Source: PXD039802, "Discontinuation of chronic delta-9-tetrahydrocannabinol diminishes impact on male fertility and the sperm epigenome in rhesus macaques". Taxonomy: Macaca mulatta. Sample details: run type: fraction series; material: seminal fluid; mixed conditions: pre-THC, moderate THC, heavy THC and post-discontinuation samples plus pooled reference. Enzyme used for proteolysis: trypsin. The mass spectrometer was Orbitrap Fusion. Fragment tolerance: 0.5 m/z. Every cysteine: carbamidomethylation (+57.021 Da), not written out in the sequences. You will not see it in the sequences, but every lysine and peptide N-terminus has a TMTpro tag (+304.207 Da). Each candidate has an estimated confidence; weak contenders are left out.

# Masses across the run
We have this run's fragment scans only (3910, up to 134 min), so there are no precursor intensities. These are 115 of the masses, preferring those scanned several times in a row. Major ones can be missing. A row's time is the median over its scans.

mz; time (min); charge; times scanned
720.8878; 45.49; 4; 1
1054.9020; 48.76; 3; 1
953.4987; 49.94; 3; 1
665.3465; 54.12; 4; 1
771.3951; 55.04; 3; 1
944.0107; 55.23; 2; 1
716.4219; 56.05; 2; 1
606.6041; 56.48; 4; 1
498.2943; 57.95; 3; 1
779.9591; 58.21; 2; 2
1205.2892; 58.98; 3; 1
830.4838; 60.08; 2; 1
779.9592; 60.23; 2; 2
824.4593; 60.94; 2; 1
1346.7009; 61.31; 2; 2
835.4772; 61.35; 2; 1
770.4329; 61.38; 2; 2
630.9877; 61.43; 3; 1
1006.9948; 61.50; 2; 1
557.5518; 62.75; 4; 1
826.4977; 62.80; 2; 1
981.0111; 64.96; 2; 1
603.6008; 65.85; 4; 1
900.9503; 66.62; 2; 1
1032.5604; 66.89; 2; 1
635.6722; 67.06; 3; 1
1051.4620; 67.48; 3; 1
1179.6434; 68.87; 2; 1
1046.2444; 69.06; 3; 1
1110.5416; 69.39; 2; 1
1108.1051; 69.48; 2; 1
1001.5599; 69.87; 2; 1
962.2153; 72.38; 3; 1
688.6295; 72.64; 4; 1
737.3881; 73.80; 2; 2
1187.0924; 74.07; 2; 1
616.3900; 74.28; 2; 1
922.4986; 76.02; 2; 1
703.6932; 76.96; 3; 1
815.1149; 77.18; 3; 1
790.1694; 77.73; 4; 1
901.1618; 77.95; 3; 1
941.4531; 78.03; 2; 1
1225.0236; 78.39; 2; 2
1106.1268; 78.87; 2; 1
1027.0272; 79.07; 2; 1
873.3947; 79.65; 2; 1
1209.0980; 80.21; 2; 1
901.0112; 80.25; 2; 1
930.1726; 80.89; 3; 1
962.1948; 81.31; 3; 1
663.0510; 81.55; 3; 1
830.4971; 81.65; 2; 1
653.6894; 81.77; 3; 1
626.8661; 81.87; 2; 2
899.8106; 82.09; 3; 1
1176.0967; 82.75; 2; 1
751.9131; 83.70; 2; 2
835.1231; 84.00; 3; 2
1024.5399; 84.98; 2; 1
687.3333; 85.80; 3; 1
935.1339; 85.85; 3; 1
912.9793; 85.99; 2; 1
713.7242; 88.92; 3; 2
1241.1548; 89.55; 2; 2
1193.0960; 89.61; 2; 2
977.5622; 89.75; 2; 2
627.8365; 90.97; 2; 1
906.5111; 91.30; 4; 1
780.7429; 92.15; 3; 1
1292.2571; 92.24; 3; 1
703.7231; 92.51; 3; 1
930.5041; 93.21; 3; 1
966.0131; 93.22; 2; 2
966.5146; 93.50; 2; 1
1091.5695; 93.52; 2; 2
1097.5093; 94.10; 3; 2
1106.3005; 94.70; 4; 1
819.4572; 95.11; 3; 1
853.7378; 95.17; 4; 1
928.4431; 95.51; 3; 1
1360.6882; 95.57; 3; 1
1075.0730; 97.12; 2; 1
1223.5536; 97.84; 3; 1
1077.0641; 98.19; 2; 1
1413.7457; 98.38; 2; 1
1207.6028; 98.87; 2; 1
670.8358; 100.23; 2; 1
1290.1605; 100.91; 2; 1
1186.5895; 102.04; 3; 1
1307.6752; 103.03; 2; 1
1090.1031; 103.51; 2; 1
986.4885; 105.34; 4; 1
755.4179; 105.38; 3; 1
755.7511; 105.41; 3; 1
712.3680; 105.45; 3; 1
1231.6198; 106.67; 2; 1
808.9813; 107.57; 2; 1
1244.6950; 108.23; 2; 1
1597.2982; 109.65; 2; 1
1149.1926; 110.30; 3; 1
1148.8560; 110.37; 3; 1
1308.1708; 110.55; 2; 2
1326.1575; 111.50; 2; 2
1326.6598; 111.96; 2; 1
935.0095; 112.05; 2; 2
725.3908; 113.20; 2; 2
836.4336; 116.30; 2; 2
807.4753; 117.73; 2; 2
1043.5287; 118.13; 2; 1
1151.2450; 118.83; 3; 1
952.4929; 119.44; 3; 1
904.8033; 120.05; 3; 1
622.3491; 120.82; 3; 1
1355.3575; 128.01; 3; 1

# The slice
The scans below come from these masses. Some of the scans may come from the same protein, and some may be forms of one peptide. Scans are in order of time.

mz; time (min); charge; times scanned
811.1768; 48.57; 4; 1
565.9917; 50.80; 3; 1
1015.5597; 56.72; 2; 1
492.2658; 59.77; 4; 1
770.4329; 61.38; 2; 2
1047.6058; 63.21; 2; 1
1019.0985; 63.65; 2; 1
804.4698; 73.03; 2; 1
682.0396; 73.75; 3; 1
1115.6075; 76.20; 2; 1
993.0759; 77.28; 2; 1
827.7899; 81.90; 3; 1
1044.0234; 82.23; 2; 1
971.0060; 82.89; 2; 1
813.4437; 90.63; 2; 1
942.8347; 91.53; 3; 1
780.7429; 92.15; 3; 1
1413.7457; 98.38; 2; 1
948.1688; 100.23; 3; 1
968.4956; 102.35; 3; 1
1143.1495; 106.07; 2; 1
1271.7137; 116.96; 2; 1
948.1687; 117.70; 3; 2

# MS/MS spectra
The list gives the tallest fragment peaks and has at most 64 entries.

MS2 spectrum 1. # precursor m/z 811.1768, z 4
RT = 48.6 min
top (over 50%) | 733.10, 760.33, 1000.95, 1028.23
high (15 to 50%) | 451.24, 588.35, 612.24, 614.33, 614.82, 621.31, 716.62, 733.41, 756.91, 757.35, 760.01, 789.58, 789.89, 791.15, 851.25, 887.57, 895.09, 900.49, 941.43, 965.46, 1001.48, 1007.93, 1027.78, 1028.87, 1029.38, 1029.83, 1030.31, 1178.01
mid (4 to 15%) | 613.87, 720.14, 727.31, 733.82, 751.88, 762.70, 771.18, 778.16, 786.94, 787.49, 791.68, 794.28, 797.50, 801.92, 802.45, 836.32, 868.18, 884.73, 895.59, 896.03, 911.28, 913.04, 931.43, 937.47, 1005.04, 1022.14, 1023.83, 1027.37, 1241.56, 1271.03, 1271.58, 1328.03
Ions assigned:
| m/z | ion |
|---|---|
| 451.24 | y1 |
| 588.35 | y2 |
| 614.33 | b5^2 |
| 778.16 | b8^2 |
| 794.28 | y11^2 |
| 887.57 | y5 |
| 895.09 | y13^2 |
| 965.46 | b11^2 |
| 1000.95 | b12^2 |
| 1007.93 | y15^2 |
| 1178.01 | b15^2 |
| 1241.56 | y8 |
| 1271.03 | b17^2 |
| 1328.03 | b18^2 |
Candidate sequences:
- TTCQKPETTNCAPQEGELHK (0.99)
Protein: Cystatin-11 (EGK_02728, A0A8J8XBF5)

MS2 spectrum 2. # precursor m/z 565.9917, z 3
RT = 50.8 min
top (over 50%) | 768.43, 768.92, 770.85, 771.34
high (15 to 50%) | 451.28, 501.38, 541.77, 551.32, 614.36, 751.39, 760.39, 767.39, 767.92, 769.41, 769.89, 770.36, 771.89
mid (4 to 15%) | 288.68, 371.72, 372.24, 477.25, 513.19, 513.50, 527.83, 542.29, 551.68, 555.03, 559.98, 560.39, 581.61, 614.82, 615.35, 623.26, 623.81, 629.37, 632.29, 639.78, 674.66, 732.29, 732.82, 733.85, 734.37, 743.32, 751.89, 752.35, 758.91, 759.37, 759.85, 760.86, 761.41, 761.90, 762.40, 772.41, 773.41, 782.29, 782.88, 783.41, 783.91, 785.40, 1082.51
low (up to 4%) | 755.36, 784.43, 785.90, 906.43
Ions assigned:
| m/z | ion |
|---|---|
| 288.68 | b2^2 |
| 372.24 | y3^2 |
| 451.28 | y1 |
| 477.25 | b5^2 |
| 541.77 | b6^2 |
| 559.98 | precursor-H2O^3 |
| 614.36 | y2 |
| 623.26 | b7^2 |
| 743.32 | y3 |
| 773.41 | b4-NH3 |
| 906.43 | y4 |
| 1082.51 | b6 |
Candidate sequences:
- RDITYEYK (0.90)
Protein: Protein-glutamine gamma-glutamyltransferase 4 (TGM4, A0A5F8AHV0)

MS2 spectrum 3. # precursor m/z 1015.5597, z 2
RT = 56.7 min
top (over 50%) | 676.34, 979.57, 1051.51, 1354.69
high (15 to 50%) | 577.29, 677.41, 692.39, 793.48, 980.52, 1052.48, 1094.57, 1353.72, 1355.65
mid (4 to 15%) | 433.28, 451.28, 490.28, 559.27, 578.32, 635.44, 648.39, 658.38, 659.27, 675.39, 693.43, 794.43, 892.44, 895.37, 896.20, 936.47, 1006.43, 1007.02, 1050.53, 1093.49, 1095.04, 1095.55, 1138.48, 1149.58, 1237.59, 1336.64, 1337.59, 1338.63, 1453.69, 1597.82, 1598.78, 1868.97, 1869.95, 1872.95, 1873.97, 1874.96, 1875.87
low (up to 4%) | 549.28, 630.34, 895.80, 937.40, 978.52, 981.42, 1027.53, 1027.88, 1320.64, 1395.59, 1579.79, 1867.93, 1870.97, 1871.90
Ions assigned:
| m/z | ion |
|---|---|
| 451.28 | y1 |
| 490.28 | b2 |
| 549.28 | a3 |
| 559.27 | b3-H2O |
| 577.29 | b3 |
| 578.32 | b3+i |
| 635.44 | y3 |
| 648.39 | a4 |
| 658.38 | b4-H2O |
| 675.39 | y4-NH3 |
| 676.34 | b4 |
| 677.41 | b4+i |
| 692.39 | y4 |
| 693.43 | y4+i |
| 793.48 | y5 |
| 794.43 | y5+i |
| 892.44 | y6 |
| 936.47 | b6 |
| 937.40 | b6+i |
| 979.57 | y7 |
| 980.52 | y7+i |
| 1006.43 | precursor-H2O^2 |
| 1051.51 | b7 |
| 1052.48 | b7+i |
| 1094.57 | y8 |
| 1138.48 | b8 |
| 1237.59 | b9 |
| 1320.64 | b10-H2O |
| 1336.64 | y10-H2O |
| 1337.59 | y10-NH3 |
| 1338.63 | b10 |
| 1354.69 | y10 |
| 1355.65 | y10+i |
| 1395.59 | b11 |
| 1453.69 | y11 |
| 1597.82 | y13 |
| 1598.78 | y13+i |
Candidate sequences:
- QGSVPYN(+0.98)SVTGPSK (0.98)
Protein: Sialate O-acetylesterase (EGK_07044, G7NCV8)

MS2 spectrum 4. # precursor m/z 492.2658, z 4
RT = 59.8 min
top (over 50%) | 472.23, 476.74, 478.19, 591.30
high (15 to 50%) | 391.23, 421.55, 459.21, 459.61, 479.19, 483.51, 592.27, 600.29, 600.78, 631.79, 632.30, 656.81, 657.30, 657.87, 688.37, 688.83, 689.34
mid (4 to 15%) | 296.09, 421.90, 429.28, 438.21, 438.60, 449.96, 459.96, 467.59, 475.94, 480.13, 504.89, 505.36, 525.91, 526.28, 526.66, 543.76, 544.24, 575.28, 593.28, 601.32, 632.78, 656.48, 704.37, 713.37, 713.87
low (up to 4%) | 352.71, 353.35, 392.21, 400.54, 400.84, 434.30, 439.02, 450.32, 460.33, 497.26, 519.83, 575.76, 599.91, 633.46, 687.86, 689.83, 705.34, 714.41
Ions assigned:
| m/z | ion |
|---|---|
| 391.23 | y3 |
| 392.21 | y3+i |
| 478.19 | y4 |
| 479.19 | y4+i |
| 591.30 | y5 |
| 592.27 | y5+i |
| 631.79 | b8^2 |
| 688.37 | b9^2 |
| 704.37 | y6 |
| 705.34 | y6+i |
Candidate sequences:
- QVM(+15.99)DHAFLLLSSER (0.80)
Protein: Protein-glutamine gamma-glutamyltransferase 4 (TGM4, A0A5F8AHV0), if the peptide is right

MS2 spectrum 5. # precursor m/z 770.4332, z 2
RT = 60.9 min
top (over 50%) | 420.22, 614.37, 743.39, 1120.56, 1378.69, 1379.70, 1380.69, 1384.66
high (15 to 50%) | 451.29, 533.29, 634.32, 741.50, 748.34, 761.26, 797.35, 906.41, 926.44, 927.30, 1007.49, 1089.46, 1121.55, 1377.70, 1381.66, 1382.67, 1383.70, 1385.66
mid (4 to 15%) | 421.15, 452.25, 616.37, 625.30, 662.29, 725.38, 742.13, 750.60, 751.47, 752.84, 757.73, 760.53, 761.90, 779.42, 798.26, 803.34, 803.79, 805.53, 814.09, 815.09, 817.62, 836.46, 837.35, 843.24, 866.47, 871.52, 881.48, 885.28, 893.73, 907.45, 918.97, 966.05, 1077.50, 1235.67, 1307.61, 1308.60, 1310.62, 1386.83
Relative to scan 2, this peptide measures about 156.10 Da lighter. The peaks in common include scan 2's y1, y2, y3 and y4. Shifted by that mass: that scan's b6 to 926.44 (b5 here).
Ions assigned:
| m/z | ion |
|---|---|
| 420.22 | b1 |
| 421.15 | b1+i |
| 451.29 | y1 |
| 452.25 | y1+i |
| 533.29 | b2 |
| 614.37 | y2 |
| 616.37 | b3-H2O |
| 634.32 | b3 |
| 725.38 | y3-H2O |
| 743.39 | y3 |
| 761.26 | precursor-H2O^2 |
| 779.42 | b4-H2O |
| 797.35 | b4 |
| 798.26 | b4+i |
| 906.41 | y4 |
| 907.45 | y4+i |
| 926.44 | b5 |
| 927.30 | b5+i |
| 1007.49 | y5 |
| 1089.46 | b6 |
| 1120.56 | y6 |
| 1121.55 | y6+i |
Candidate sequences:
- DITYEYK (0.99)
Protein: Protein-glutamine gamma-glutamyltransferase 4 (TGM4, A0A5F8AHV0)

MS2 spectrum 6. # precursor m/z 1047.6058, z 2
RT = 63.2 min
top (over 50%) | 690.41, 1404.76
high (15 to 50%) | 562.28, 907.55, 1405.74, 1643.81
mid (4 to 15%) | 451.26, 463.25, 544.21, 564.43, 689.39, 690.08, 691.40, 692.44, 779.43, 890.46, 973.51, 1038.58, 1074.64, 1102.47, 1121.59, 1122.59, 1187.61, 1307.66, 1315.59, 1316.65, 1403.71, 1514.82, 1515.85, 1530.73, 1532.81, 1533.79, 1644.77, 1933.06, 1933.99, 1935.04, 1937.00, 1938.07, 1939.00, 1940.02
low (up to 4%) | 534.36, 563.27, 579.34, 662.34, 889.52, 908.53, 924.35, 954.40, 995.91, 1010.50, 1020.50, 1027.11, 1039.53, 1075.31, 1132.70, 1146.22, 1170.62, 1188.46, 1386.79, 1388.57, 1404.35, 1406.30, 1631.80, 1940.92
Ions assigned:
| m/z | ion |
|---|---|
| 451.26 | y1 |
| 463.25 | b2 |
| 534.36 | a3 |
| 544.21 | b3-H2O |
| 562.28 | b3 |
| 563.27 | b3+i |
| 564.43 | y2 |
| 662.34 | a4 |
| 690.41 | b4 |
| 691.40 | b4+i |
| 692.44 | y3 |
| 779.43 | y4 |
| 889.52 | y5-H2O |
| 890.46 | y5-NH3 |
| 907.55 | y5 |
| 908.53 | y5+i |
| 973.51 | b7 |
| 1020.50 | y6 |
| 1038.58 | precursor-H2O^2 |
| 1074.64 | b8 |
| 1121.59 | y7 |
| 1122.59 | y7+i |
| 1170.62 | b9-NH3 |
| 1187.61 | b9 |
| 1188.46 | b9+i |
| 1307.66 | y9 |
| 1315.59 | b10 |
| 1316.65 | b10+i |
| 1386.79 | y10-H2O |
| 1404.76 | y10 |
| 1405.74 | y10+i |
| 1514.82 | y11-H2O |
| 1515.85 | y11-NH3 |
| 1530.73 | b12 |
| 1532.81 | y11 |
| 1533.79 | y11+i |
| 1631.80 | y12 |
| 1643.81 | b13 |
| 1644.77 | b13+i |
Candidate sequences:
- GTVQPGETIQSQIK (0.99)
Protein: Protein-glutamine gamma-glutamyltransferase 4 (TGM4, A0A5F8AHV0)

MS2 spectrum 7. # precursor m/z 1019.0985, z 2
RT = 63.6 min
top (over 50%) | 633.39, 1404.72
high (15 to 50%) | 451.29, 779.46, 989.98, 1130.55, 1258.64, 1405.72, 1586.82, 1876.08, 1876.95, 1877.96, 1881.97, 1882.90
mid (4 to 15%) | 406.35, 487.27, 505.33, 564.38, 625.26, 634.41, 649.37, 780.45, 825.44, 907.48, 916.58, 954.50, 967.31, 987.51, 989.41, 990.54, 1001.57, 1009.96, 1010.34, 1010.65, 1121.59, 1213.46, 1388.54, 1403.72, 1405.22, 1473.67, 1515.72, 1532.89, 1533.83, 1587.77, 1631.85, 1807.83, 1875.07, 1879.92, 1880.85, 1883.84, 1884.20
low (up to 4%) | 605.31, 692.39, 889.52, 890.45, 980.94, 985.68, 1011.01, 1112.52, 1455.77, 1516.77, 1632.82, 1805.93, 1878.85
Against scan 6, this peptide measures about 57.01 Da lighter. The peaks in common include scan 6's y2, y3, y4, y5, y7, y10, y11 and y12. Shifted by that mass: that scan's b2 to 406.35 (b1 here), b3 to 505.33 (b2 here), b4 to 633.39 (b3 here), b7 to 916.58 (b6 here), b9 to 1130.55 (b8 here).
Ions assigned:
| m/z | ion |
|---|---|
| 406.35 | b1 |
| 451.29 | y1 |
| 487.27 | b2-H2O |
| 505.33 | b2 |
| 564.38 | y2 |
| 605.31 | a3 |
| 633.39 | b3 |
| 634.41 | b3+i |
| 692.39 | y3 |
| 779.46 | y4 |
| 780.45 | y4+i |
| 889.52 | y5-H2O |
| 890.45 | y5-NH3 |
| 907.48 | y5 |
| 916.58 | b6 |
| 1009.96 | precursor-H2O^2 |
| 1112.52 | b8-H2O |
| 1121.59 | y7 |
| 1130.55 | b8 |
| 1258.64 | b9 |
| 1404.72 | y10 |
| 1455.77 | b11-H2O |
| 1473.67 | b11 |
| 1515.72 | y11-NH3 |
| 1516.77 | y11-NH3+i |
| 1532.89 | y11 |
| 1533.83 | y11+i |
| 1586.82 | b12 |
| 1587.77 | b12+i |
| 1631.85 | y12 |
| 1632.82 | y12+i |
Candidate sequences:
- TVQPGETIQSQIK (0.99)
Protein: Protein-glutamine gamma-glutamyltransferase 4 (TGM4, A0A5F8AHV0)

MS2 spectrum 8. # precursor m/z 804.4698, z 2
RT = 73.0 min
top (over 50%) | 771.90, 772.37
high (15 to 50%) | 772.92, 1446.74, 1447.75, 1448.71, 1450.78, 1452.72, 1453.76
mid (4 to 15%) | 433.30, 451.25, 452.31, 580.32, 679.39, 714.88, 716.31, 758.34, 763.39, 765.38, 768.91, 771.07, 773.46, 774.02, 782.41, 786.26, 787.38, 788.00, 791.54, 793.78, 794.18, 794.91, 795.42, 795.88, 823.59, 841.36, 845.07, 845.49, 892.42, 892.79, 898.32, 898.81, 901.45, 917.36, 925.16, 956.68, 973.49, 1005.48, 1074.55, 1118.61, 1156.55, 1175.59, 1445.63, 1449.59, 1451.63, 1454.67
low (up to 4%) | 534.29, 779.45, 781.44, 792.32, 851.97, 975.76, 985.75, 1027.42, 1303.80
Ions assigned:
| m/z | ion |
|---|---|
| 433.30 | b1 |
| 534.29 | b2 |
| 716.31 | y6 |
| 763.39 | b4 |
| 795.42 | precursor-H2O^2 |
| 845.49 | y7 |
| 892.42 | b5 |
| 973.49 | y8 |
| 1005.48 | b6 |
| 1074.55 | y9 |
| 1118.61 | b7 |
| 1175.59 | y10 |
Candidate sequences:
- QTTQELLTTLR (0.90)
Protein: Tetratricopeptide repeat protein 38 (TTC38, F7GB02)

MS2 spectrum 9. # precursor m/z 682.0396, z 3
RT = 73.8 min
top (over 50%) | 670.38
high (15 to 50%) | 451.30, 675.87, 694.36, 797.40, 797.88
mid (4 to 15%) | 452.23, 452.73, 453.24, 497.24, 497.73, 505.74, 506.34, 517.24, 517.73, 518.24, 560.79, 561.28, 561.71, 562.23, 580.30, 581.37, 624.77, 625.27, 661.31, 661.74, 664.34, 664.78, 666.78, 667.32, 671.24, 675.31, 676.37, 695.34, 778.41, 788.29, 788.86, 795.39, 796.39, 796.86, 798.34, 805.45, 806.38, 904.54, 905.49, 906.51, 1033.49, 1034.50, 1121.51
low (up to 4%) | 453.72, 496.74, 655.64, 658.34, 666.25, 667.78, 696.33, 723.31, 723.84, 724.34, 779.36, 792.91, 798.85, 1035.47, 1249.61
Ions assigned: no ion series assigned
Candidate sequences: not identified

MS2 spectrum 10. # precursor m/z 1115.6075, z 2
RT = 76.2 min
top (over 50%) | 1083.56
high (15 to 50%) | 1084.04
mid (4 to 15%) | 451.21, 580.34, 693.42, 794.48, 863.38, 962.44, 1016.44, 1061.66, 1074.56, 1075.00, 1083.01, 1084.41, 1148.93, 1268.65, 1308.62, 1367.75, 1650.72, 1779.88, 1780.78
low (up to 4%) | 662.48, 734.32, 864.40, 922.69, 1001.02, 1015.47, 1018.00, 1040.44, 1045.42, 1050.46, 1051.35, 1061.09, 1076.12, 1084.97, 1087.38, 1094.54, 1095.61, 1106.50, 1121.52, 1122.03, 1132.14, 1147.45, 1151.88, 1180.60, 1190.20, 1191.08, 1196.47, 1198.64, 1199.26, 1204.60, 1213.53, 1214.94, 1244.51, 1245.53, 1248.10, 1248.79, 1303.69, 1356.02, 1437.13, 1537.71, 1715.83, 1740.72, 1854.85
Ions assigned:
| m/z | ion |
|---|---|
| 451.21 | y1 |
| 580.34 | y2 |
| 693.42 | y3 |
| 734.32 | b5 |
| 794.48 | y4 |
| 863.38 | b6 |
| 864.40 | b6+i |
| 962.44 | b7 |
| 1050.46 | y6 |
| 1121.52 | y7 |
| 1180.60 | b9 |
| 1268.65 | y8 |
| 1308.62 | b10 |
| 1367.75 | y9 |
| 1537.71 | b12 |
| 1650.72 | b13 |
| 1854.85 | y14 |
Candidate sequences:
- AGGPFEVM(+15.99)AQQTLEK (0.99)
Protein: Sialate O-acetylesterase (EGK_07044, G7NCV8)

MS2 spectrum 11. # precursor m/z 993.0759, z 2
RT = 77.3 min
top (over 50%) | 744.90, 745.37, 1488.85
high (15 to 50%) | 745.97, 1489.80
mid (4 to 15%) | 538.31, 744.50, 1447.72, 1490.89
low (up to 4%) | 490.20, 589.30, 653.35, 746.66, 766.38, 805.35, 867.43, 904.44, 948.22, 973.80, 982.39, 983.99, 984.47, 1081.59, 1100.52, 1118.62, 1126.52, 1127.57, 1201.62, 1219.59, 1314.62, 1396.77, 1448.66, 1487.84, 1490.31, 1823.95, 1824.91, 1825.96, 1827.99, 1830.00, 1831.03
Ions assigned:
| m/z | ion |
|---|---|
| 490.20 | b2 |
| 538.31 | y2 |
| 589.30 | b3 |
| 653.35 | y3 |
| 766.38 | y4 |
| 805.35 | b5 |
| 867.43 | y5 |
| 904.44 | b6 |
| 1081.59 | y7 |
| 1100.52 | b8-H2O |
| 1118.62 | b8 |
| 1201.62 | b9-H2O |
| 1219.59 | b9 |
| 1396.77 | y10 |
| 1447.72 | b11 |
| 1448.66 | b11+i |
Candidate sequences:
- GQVSEVTLTLDSK (0.90)
Protein: Protein-glutamine gamma-glutamyltransferase 4 (TGM4, A0A5F8AHV0)

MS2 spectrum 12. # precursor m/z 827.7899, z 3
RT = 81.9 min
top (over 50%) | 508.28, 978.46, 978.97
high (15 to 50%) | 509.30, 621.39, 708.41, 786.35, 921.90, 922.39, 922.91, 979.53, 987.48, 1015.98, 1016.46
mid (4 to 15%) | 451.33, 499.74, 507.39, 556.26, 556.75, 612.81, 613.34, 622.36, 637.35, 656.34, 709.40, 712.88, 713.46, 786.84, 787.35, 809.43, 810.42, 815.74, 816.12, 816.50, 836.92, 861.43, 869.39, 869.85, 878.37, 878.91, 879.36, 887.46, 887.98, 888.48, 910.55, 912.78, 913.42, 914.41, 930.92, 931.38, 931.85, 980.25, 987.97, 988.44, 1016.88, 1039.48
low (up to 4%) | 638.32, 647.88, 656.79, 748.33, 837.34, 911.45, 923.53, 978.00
Ions assigned:
| m/z | ion |
|---|---|
| 451.33 | y1 |
| 499.74 | b6^2 |
| 508.28 | y2 |
| 509.30 | y2+i |
| 556.26 | b7^2 |
| 612.81 | b8^2 |
| 621.39 | y3 |
| 622.36 | y3+i |
| 656.34 | b9^2 |
| 708.41 | y4 |
| 709.40 | y4+i |
| 748.33 | b4 |
| 786.35 | b11^2 |
| 809.43 | y5 |
| 810.42 | y5+i |
| 836.92 | b12^2 |
| 861.43 | b5 |
| 878.37 | b13-H2O^2 |
| 887.46 | b13^2 |
| 910.55 | y6 |
| 911.45 | y6+i |
| 921.90 | b14-H2O^2 |
| 930.92 | b14^2 |
| 978.46 | b15-H2O^2 |
| 987.48 | b15^2 or y15-H2O^2 |
| 1015.98 | b16^2 |
| 1039.48 | y7 |
Candidate sequences:
- GQEELHIISMETTSIGK (0.99)
Protein: Protein-glutamine gamma-glutamyltransferase 4 (TGM4, A0A5F8AHV0)

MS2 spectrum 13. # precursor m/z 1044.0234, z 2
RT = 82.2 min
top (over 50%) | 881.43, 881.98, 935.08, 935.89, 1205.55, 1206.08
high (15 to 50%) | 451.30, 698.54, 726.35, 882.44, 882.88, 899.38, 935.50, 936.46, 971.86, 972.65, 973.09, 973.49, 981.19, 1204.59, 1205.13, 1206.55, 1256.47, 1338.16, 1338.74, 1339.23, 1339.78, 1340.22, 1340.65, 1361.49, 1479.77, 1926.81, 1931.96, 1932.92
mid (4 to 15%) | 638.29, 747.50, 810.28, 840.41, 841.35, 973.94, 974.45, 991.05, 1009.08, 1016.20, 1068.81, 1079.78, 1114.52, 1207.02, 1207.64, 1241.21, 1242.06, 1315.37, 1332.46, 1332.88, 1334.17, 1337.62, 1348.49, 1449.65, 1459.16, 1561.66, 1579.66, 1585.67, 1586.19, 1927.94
Ions assigned:
| m/z | ion |
|---|---|
| 451.30 | y1 |
| 638.29 | b3 |
| 726.35 | y4 |
| 810.28 | b5 |
| 841.35 | y5 |
| 973.49 | b6 |
| 1114.52 | y7 |
| 1348.49 | y9 |
| 1361.49 | b9 |
| 1449.65 | y10 |
| 1561.66 | b11-H2O or y11-NH3 |
| 1579.66 | b11 |
Candidate sequences:
- GFETAYCIDSMGK (0.90)
Protein: Polypeptide N-acetylgalactosaminyltransferase (GALNT7, F6ZUC7)

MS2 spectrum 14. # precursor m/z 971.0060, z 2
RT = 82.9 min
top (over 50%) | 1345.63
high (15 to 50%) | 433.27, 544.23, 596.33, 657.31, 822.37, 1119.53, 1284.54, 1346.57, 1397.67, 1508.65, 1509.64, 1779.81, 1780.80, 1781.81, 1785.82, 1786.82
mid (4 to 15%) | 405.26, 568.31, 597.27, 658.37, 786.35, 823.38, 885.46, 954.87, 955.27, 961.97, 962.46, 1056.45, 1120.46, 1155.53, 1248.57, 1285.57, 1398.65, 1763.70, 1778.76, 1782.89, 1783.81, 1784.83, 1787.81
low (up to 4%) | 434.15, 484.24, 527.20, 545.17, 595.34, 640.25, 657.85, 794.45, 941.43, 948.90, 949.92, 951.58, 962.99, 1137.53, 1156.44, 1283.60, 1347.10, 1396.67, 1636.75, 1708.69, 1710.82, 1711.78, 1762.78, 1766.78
Ions assigned:
| m/z | ion |
|---|---|
| 405.26 | a1 |
| 433.27 | b1 |
| 434.15 | b1+i |
| 527.20 | y5-NH3 |
| 544.23 | y5 |
| 545.17 | y5+i |
| 568.31 | a2 |
| 596.33 | b2 |
| 597.27 | b2+i |
| 640.25 | y6-NH3 |
| 657.31 | y6 |
| 786.35 | y7 |
| 794.45 | a4 |
| 822.37 | b4 |
| 823.38 | b4+i |
| 885.46 | y8 |
| 941.43 | a5 |
| 951.58 | b5-H2O |
| 961.97 | precursor-H2O^2 |
| 1056.45 | b6 |
| 1119.53 | y10 |
| 1120.46 | y10+i |
| 1137.53 | b7-H2O |
| 1155.53 | b7 |
| 1156.44 | b7+i |
| 1248.57 | y11 |
| 1284.54 | b8 |
| 1285.57 | b8+i |
| 1345.63 | y12 |
| 1346.57 | y12+i |
| 1397.67 | b9 |
| 1398.65 | b9+i |
| 1508.65 | y13 |
| 1509.64 | y13+i |
| 1766.78 | b13 |
Candidate sequences:
- QYPEFSVELPNTGR (0.99)
Protein: Protein-glutamine gamma-glutamyltransferase 4 (TGM4, A0A5F8AHV0)

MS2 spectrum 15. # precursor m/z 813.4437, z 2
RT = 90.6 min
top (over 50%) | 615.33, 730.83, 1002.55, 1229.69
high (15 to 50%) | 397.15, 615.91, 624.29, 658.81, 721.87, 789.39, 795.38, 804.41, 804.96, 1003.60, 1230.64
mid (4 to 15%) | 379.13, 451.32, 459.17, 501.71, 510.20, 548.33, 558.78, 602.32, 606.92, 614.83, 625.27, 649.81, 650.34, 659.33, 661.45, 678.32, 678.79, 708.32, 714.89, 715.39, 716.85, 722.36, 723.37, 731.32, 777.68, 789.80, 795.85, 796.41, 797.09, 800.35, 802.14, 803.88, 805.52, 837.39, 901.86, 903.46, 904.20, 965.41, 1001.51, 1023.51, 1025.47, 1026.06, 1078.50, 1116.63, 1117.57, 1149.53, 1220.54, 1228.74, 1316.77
Ions assigned:
| m/z | ion |
|---|---|
| 379.13 | y4-H2O |
| 397.15 | y4 |
| 459.17 | b2-H2O |
| 510.20 | y5 |
| 548.33 | b3 |
| 624.29 | y6 |
| 625.27 | y6+i |
| 661.45 | b4 |
| 789.39 | b5 |
| 804.41 | precursor-H2O^2 |
| 837.39 | y8 |
| 903.46 | b6 |
| 965.41 | y9 |
| 1002.55 | b7 |
| 1003.60 | b7+i |
| 1078.50 | y10 |
| 1116.63 | b8 |
| 1117.57 | b8+i |
| 1149.53 | y11 |
| 1220.54 | y12 |
| 1229.69 | b9 |
| 1230.64 | b9+i |
| 1316.77 | b10 |
Candidate sequences:
- TAALQNVNISGSF (0.99)
Protein: Protein-glutamine gamma-glutamyltransferase 4 (TGM4, A0A5F8AHV0)

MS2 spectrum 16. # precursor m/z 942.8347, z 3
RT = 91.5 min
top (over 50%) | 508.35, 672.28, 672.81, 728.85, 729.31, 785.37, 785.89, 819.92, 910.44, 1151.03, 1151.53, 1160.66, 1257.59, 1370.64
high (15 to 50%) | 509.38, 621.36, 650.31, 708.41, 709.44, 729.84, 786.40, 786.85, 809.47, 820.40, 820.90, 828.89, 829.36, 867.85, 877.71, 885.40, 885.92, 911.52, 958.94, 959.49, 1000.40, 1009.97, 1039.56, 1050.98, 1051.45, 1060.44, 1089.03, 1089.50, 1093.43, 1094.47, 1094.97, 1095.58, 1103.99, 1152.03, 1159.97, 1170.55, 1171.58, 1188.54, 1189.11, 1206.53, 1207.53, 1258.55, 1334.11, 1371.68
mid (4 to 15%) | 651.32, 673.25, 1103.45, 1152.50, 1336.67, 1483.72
Compared with scan 12, the neutral mass is about 345.13 Da heavier. The peaks in common include scan 12's y2, y3, y4, y5, y6 and y7. Shifted by that mass, divided by the ion's charge: that scan's b4 to 1093.43 (b7 here), b5 to 1206.53 (b8 here), b6^2 to 672.28 (b9^2 here), b7^2 to 728.85 (b10^2 here), b8^2 to 785.37 (b11^2 here).
Ions assigned:
| m/z | ion |
|---|---|
| 508.35 | y2 |
| 509.38 | y2+i |
| 621.36 | y3 |
| 650.31 | b3 |
| 651.32 | b3+i |
| 672.28 | b9^2 |
| 708.41 | y4 |
| 709.44 | y4+i |
| 728.85 | b10^2 |
| 785.37 | b11^2 |
| 809.47 | y5 |
| 828.89 | b12^2 |
| 867.85 | y13^2 |
| 885.40 | b13-H2O^2 |
| 910.44 | y6 |
| 911.52 | y6+i |
| 958.94 | b14^2 |
| 1000.40 | b15-H2O^2 |
| 1009.97 | b15^2 |
| 1039.56 | y7 |
| 1050.98 | b16-H2O^2 |
| 1060.44 | y16^2 or b16^2 |
| 1089.50 | y17^2 |
| 1093.43 | b7 |
| 1094.97 | b17-NH3^2 or b17-H2O^2 |
| 1103.99 | b17^2 |
| 1151.03 | b18-H2O^2 |
| 1159.97 | b18^2 |
| 1170.55 | y8 |
| 1171.58 | y8+i |
| 1188.54 | b19^2 or b8-H2O |
| 1206.53 | b8 |
| 1207.53 | b8+i |
| 1257.59 | y9 |
| 1258.55 | y9+i |
| 1370.64 | y10 |
| 1371.68 | y10+i |
| 1483.72 | y11 |
Candidate sequences:
- MVN(+0.98)GQEELHIISMETTSIGK (0.95)
Protein: Protein-glutamine gamma-glutamyltransferase 4 (TGM4, A0A5F8AHV0)

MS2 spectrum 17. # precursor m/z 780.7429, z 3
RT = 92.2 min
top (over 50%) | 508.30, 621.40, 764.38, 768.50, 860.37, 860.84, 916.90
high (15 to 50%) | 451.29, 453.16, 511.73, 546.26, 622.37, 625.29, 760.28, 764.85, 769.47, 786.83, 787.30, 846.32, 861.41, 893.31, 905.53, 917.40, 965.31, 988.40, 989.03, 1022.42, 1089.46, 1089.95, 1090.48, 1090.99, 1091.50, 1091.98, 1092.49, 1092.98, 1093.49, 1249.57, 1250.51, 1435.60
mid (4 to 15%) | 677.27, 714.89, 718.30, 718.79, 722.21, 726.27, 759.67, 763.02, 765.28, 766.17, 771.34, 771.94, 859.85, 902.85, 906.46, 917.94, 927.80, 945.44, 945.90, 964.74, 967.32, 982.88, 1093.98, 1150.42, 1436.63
Ions assigned:
| m/z | ion |
|---|---|
| 451.29 | y1 |
| 508.30 | y2 |
| 546.26 | y6^2 |
| 621.40 | y3 |
| 622.37 | y3+i |
| 625.29 | b8^2 |
| 718.30 | b9^2 |
| 764.38 | b4 |
| 768.50 | y4 |
| 769.47 | y4+i |
| 786.83 | b10^2 |
| 860.37 | b11^2 |
| 893.31 | b5 |
| 905.53 | y5 |
| 906.46 | y5+i |
| 916.90 | b12^2 |
| 945.90 | b13^2 |
| 1022.42 | b6 |
| 1091.50 | y6 |
| 1150.42 | b7 |
| 1249.57 | b8 |
| 1250.51 | b8+i |
| 1435.60 | b9 |
| 1436.63 | b9+i |
Candidate sequences:
- ESNEEEQVWHFLGK (0.99)
Protein: inorganic diphosphatase (PPA2, F6PMS8)

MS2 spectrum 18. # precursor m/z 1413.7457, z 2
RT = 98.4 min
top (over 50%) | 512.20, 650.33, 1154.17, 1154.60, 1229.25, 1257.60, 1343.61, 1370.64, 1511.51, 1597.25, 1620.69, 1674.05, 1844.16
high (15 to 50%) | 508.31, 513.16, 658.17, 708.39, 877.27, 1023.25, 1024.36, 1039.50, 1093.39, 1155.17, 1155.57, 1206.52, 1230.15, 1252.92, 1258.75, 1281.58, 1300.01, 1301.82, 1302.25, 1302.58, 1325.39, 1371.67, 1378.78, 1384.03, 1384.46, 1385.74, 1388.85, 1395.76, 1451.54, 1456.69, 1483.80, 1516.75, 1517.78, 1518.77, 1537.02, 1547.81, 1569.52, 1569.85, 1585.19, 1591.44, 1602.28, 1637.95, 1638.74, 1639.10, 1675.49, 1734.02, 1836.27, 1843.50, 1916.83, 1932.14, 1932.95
Same neutral mass as scan 16, at another charge, but 7 min later. Recurring here: scan 16's b7, b8, y2, y4, y7, y9, y10 and y11.
Ions assigned:
| m/z | ion |
|---|---|
| 508.31 | y2 |
| 650.33 | b3 |
| 708.39 | y4 |
| 1039.50 | y7 |
| 1093.39 | b7 |
| 1206.52 | b8 |
| 1257.60 | y9 |
| 1258.75 | y9+i |
| 1343.61 | b9 |
| 1370.64 | y10 |
| 1371.67 | y10+i |
| 1456.69 | b10 |
| 1483.80 | y11 |
| 1569.85 | b11 |
| 1620.69 | y12 |
| 1734.02 | y13 |
| 1916.83 | b14 |
Candidate sequences:
- MVN(+0.98)GQEELHIISMETTSIGK (0.95)
Protein: Protein-glutamine gamma-glutamyltransferase 4 (TGM4, A0A5F8AHV0)

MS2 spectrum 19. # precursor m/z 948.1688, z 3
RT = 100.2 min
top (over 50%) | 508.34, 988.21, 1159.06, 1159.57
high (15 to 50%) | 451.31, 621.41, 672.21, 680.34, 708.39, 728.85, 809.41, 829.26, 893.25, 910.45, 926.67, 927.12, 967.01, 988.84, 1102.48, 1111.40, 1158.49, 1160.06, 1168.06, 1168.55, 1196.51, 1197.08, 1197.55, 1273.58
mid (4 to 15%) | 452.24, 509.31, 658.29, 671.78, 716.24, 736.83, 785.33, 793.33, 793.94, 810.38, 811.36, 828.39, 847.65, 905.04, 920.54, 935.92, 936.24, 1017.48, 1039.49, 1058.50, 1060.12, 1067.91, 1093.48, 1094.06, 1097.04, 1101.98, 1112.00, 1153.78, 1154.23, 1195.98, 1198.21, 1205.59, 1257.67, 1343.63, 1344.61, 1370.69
Against scan 16, this peptide measures about 16.00 Da heavier. Recurring here: scan 16's b10^2, b11^2, y2, y3, y4, y5, y6 and y7. Moved by the same mass, divided by the ion's charge: that scan's b14^2 to 967.01, b15^2 to 1017.48, b17^2 to 1112.00, b18^2 to 1168.06, y9 to 1273.58.
Ions assigned:
| m/z | ion |
|---|---|
| 451.31 | y1 |
| 508.34 | y2 |
| 509.31 | y2+i |
| 621.41 | y3 |
| 708.39 | y4 |
| 728.85 | b10^2 |
| 785.33 | b11^2 |
| 809.41 | y5 |
| 810.38 | y5+i |
| 910.45 | y6 |
| 967.01 | b14^2 |
| 1017.48 | b15^2 |
| 1039.49 | y7 |
| 1067.91 | b16^2 |
| 1093.48 | b7 |
| 1097.04 | y17^2 |
| 1102.48 | b17-H2O^2 |
| 1112.00 | b17^2 |
| 1159.06 | b18-H2O^2 |
| 1168.06 | b18^2 |
| 1197.08 | b19^2 |
| 1273.58 | y9 |
| 1343.63 | b9 |
Candidate sequences:
- MVN(+0.98)GQEELHIISM(+15.99)ETTSIGK (0.70)
- M(+15.99)VN(+0.98)GQEELHIISMETTSIGK (0.20)
Localization is not certain.
Protein: Protein-glutamine gamma-glutamyltransferase 4 (TGM4, A0A5F8AHV0)

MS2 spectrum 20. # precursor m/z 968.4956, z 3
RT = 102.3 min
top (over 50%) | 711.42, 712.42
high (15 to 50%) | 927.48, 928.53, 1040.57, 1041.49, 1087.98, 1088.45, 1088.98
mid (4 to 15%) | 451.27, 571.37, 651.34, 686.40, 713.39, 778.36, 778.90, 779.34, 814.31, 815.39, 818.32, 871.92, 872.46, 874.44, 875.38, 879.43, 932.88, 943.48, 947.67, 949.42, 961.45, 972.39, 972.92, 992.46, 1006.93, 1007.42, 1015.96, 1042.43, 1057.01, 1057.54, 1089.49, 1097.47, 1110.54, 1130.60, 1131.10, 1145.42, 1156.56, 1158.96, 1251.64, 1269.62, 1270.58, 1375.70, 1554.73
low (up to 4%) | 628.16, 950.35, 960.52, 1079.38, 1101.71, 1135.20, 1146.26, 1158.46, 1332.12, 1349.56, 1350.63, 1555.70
Ions assigned:
| m/z | ion |
|---|---|
| 451.27 | y1 |
| 651.34 | b3 |
| 711.42 | y3 |
| 712.42 | y3+i |
| 814.31 | b4 |
| 874.44 | y4 |
| 927.48 | b5 |
| 943.48 | y5-H2O |
| 961.45 | y5 |
| 1006.93 | b16-H2O^2 or b16-NH3^2 |
| 1040.57 | b6 |
| 1041.49 | b6+i |
| 1087.98 | b17-H2O^2 |
| 1130.60 | y7-NH3 |
| 1251.64 | b8-H2O |
| 1269.62 | b8 |
| 1270.58 | b8+i |
| 1349.56 | y9 |
| 1350.63 | y9+i |
| 1554.73 | b11 |
| 1555.70 | b11+i |
Candidate sequences:
- AFQYIIDNN(+0.98)GIDSDASYPYK (0.60)
- AFQYIIDN(+0.98)NGIDSDASYPYK (0.10)
Localization is not certain.
Protein: Cathepsin K (CTSS, F7B4I9), if the peptide is right

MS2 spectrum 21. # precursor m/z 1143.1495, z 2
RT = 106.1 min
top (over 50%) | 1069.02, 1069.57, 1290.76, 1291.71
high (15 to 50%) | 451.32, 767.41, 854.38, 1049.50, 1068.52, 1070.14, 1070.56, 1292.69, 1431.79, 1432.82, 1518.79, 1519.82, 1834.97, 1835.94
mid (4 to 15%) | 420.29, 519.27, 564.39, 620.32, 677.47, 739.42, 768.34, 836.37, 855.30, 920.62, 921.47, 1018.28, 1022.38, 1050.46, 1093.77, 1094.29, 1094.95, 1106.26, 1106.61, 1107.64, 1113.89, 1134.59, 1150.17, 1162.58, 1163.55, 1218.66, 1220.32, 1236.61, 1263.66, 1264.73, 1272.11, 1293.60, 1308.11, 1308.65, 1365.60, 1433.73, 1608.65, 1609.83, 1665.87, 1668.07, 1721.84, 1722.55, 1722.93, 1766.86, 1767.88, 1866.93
Ions assigned:
| m/z | ion |
|---|---|
| 420.29 | b1 |
| 451.32 | y1 |
| 519.27 | b2 |
| 564.39 | y2 |
| 620.32 | b3 |
| 677.47 | y3 |
| 739.42 | a4 |
| 767.41 | b4 |
| 768.34 | b4+i |
| 836.37 | b5-H2O |
| 854.38 | b5 |
| 855.30 | b5+i |
| 920.62 | y5 |
| 921.47 | y5+i |
| 1022.38 | b7 |
| 1049.50 | y6 |
| 1050.46 | y6+i |
| 1106.61 | b8-NH3 |
| 1107.64 | b8-NH3+i |
| 1162.58 | y7 |
| 1163.55 | y7+i |
| 1218.66 | b9-H2O |
| 1236.61 | b9 |
| 1263.66 | y8 |
| 1264.73 | y8+i |
| 1365.60 | b10 |
| 1431.79 | y10 |
| 1432.82 | y10+i |
| 1518.79 | y11 |
| 1519.82 | y11+i |
| 1608.65 | b12 |
| 1665.87 | y12 |
| 1721.84 | b13 |
| 1766.86 | y13 |
| 1834.97 | b14 |
| 1835.94 | b14+i |
Candidate sequences:
- DVTFSPATIENELIK (0.99)
Protein: Mesencephalic astrocyte-derived neurotrophic factor (MANF, H9F849)

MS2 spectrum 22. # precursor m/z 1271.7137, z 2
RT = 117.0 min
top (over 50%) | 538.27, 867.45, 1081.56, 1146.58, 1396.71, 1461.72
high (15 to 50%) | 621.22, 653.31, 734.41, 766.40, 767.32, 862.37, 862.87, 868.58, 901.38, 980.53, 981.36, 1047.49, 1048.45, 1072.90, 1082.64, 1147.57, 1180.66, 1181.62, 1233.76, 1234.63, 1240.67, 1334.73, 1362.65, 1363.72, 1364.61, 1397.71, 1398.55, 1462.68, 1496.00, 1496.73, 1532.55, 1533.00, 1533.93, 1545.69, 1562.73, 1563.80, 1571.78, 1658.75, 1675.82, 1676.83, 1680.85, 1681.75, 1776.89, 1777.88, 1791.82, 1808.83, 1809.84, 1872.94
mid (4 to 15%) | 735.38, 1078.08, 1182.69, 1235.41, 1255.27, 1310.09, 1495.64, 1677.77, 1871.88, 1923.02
Compared with scan 11, the neutral mass is about 557.28 Da heavier. Recurring here: that scan's y2, y3, y4, y5, y7 and y10. Moved by the same mass: scan 11's b2 to 1047.49 (b7 here), b3 to 1146.58 (b8 here), b5 to 1362.65 (b10 here), b6 to 1461.72 (b11 here), b8 to 1675.82 (b13 here).
Ions assigned:
| m/z | ion |
|---|---|
| 538.27 | y2 |
| 621.22 | b3 |
| 653.31 | y3 |
| 734.41 | b4 |
| 735.38 | b4+i |
| 766.40 | y4 |
| 767.32 | y4+i |
| 862.37 | b5 |
| 867.45 | y5 |
| 868.58 | y5+i |
| 901.38 | b6-H2O |
| 980.53 | y6 |
| 981.36 | y6+i |
| 1047.49 | b7 |
| 1048.45 | b7+i |
| 1081.56 | y7 |
| 1082.64 | y7+i |
| 1146.58 | b8 |
| 1147.57 | b8+i |
| 1180.66 | y8 |
| 1181.62 | y8+i |
| 1233.76 | b9 |
| 1362.65 | b10 |
| 1363.72 | b10+i |
| 1396.71 | y10 |
| 1397.71 | y10+i |
| 1461.72 | b11 |
| 1462.68 | b11+i |
| 1495.64 | y11 |
| 1545.69 | b12-NH3 |
| 1562.73 | b12 |
| 1563.80 | b12+i |
| 1658.75 | b13-NH3 |
| 1675.82 | b13 |
| 1680.85 | y13 |
| 1681.75 | y13+i |
| 1776.89 | b14 |
| 1777.88 | b14+i |
| 1791.82 | y14-NH3 |
| 1808.83 | y14 |
| 1871.88 | b15-H2O |
| 1872.94 | b15-NH3 |
Candidate sequences:
- TSQIQGQVSEVTLTLDSK (0.99)
Protein: Protein-glutamine gamma-glutamyltransferase 4 (TGM4, A0A5F8AHV0)

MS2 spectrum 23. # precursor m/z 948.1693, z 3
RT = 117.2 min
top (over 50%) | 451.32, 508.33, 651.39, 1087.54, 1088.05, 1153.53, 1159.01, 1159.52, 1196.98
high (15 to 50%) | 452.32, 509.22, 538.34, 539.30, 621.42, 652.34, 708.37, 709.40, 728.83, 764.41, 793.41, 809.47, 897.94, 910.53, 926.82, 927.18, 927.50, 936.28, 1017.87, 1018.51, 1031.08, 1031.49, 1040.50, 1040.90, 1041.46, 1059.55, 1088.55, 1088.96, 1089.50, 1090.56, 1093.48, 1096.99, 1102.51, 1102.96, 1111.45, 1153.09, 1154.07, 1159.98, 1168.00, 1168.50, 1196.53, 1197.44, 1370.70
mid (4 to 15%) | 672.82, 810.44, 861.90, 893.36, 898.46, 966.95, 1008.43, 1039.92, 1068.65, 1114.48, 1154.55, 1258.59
Against scan 16, the neutral mass is about 16.00 Da heavier. Shared peaks include that scan's b7, b10^2, y2, y3, y4, y5 and y6. Shifted by that mass, divided by the ion's charge: scan 16's b14^2 to 966.95, b15^2 to 1017.87, b18^2 to 1168.00.
Ions assigned:
| m/z | ion |
|---|---|
| 451.32 | y1 |
| 452.32 | y1+i |
| 508.33 | y2 |
| 509.22 | y2+i |
| 621.42 | y3 |
| 708.37 | y4 |
| 709.40 | y4+i |
| 728.83 | b10^2 |
| 809.47 | y5 |
| 910.53 | y6 |
| 966.95 | b14^2 |
| 1017.87 | b15^2 |
| 1093.48 | b7 |
| 1111.45 | b17^2 |
| 1168.00 | b18^2 |
| 1196.98 | b19^2 |
Candidate sequences:
- MVNGQ(+0.98)EELHIISM(+15.99)ETTSIGK (0.55)
- M(+15.99)VN(+0.98)GQEELHIISMETTSIGK (0.35)
Localization is not certain.
Protein: Protein-glutamine gamma-glutamyltransferase 4 (TGM4, A0A5F8AHV0)

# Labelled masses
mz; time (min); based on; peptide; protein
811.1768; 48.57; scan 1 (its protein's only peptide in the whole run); TTCQKPETTNCAPQEGELHK; Cystatin-11 (A0A8J8XBF5) (rests on one peptide)
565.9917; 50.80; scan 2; RDITYEYK; TGM4
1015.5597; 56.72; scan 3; QGSVPYN(+0.98)SVTGPSK; Sialate O-acetylesterase (G7NCV8)
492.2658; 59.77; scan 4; QVM(+15.99)DHAFLLLSSER (uncertain); TGM4, if the peptide is right
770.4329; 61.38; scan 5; DITYEYK; TGM4
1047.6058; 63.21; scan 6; GTVQPGETIQSQIK; TGM4
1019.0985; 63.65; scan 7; TVQPGETIQSQIK; TGM4
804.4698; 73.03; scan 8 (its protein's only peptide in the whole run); QTTQELLTTLR; TTC38 (rests on one peptide)
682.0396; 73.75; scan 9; unassigned; -
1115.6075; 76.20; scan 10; AGGPFEVM(+15.99)AQQTLEK; Sialate O-acetylesterase (G7NCV8)
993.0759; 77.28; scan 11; GQVSEVTLTLDSK; TGM4
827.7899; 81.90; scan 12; GQEELHIISMETTSIGK; TGM4
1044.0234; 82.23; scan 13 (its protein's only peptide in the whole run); GFETAYCIDSMGK; GALNT7 (rests on one peptide)
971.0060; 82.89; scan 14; QYPEFSVELPNTGR; TGM4
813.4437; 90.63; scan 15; TAALQNVNISGSF; TGM4
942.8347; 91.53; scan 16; MVN(+0.98)GQEELHIISMETTSIGK; TGM4
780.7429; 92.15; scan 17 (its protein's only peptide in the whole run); ESNEEEQVWHFLGK; PPA2 (rests on one peptide)
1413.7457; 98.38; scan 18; MVN(+0.98)GQEELHIISMETTSIGK; TGM4
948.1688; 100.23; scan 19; MVN(+0.98)GQEELHIISM(+15.99)ETTSIGK (site uncertain); TGM4
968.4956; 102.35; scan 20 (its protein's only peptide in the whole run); AFQYIIDNN(+0.98)GIDSDASYPYK (uncertain); CTSS, if the peptide is right (rests on one peptide)
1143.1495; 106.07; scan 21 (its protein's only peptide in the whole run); DVTFSPATIENELIK; MANF (rests on one peptide)
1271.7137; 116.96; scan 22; TSQIQGQVSEVTLTLDSK; TGM4
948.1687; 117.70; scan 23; MVNGQ(+0.98)EELHIISM(+15.99)ETTSIGK (site uncertain); TGM4

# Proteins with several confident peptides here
- Scans 2, 5, 6, 7, 11, 12, 14, 15, 16, 18, 19, 22 and 23: 10 peptides of Protein-glutamine gamma-glutamyltransferase 4 (TGM4, A0A5F8AHV0). These scans cover residues 400-419, 432-439, 498-510, 529-546, 585-598 and 638-651 of its 684 residues. Scan 4 may belong here too.
- Scans 3 and 10: 2 peptides of Sialate O-acetylesterase (EGK_07044, G7NCV8). These scans cover residues 143-157 and 292-305 of its 575 residues.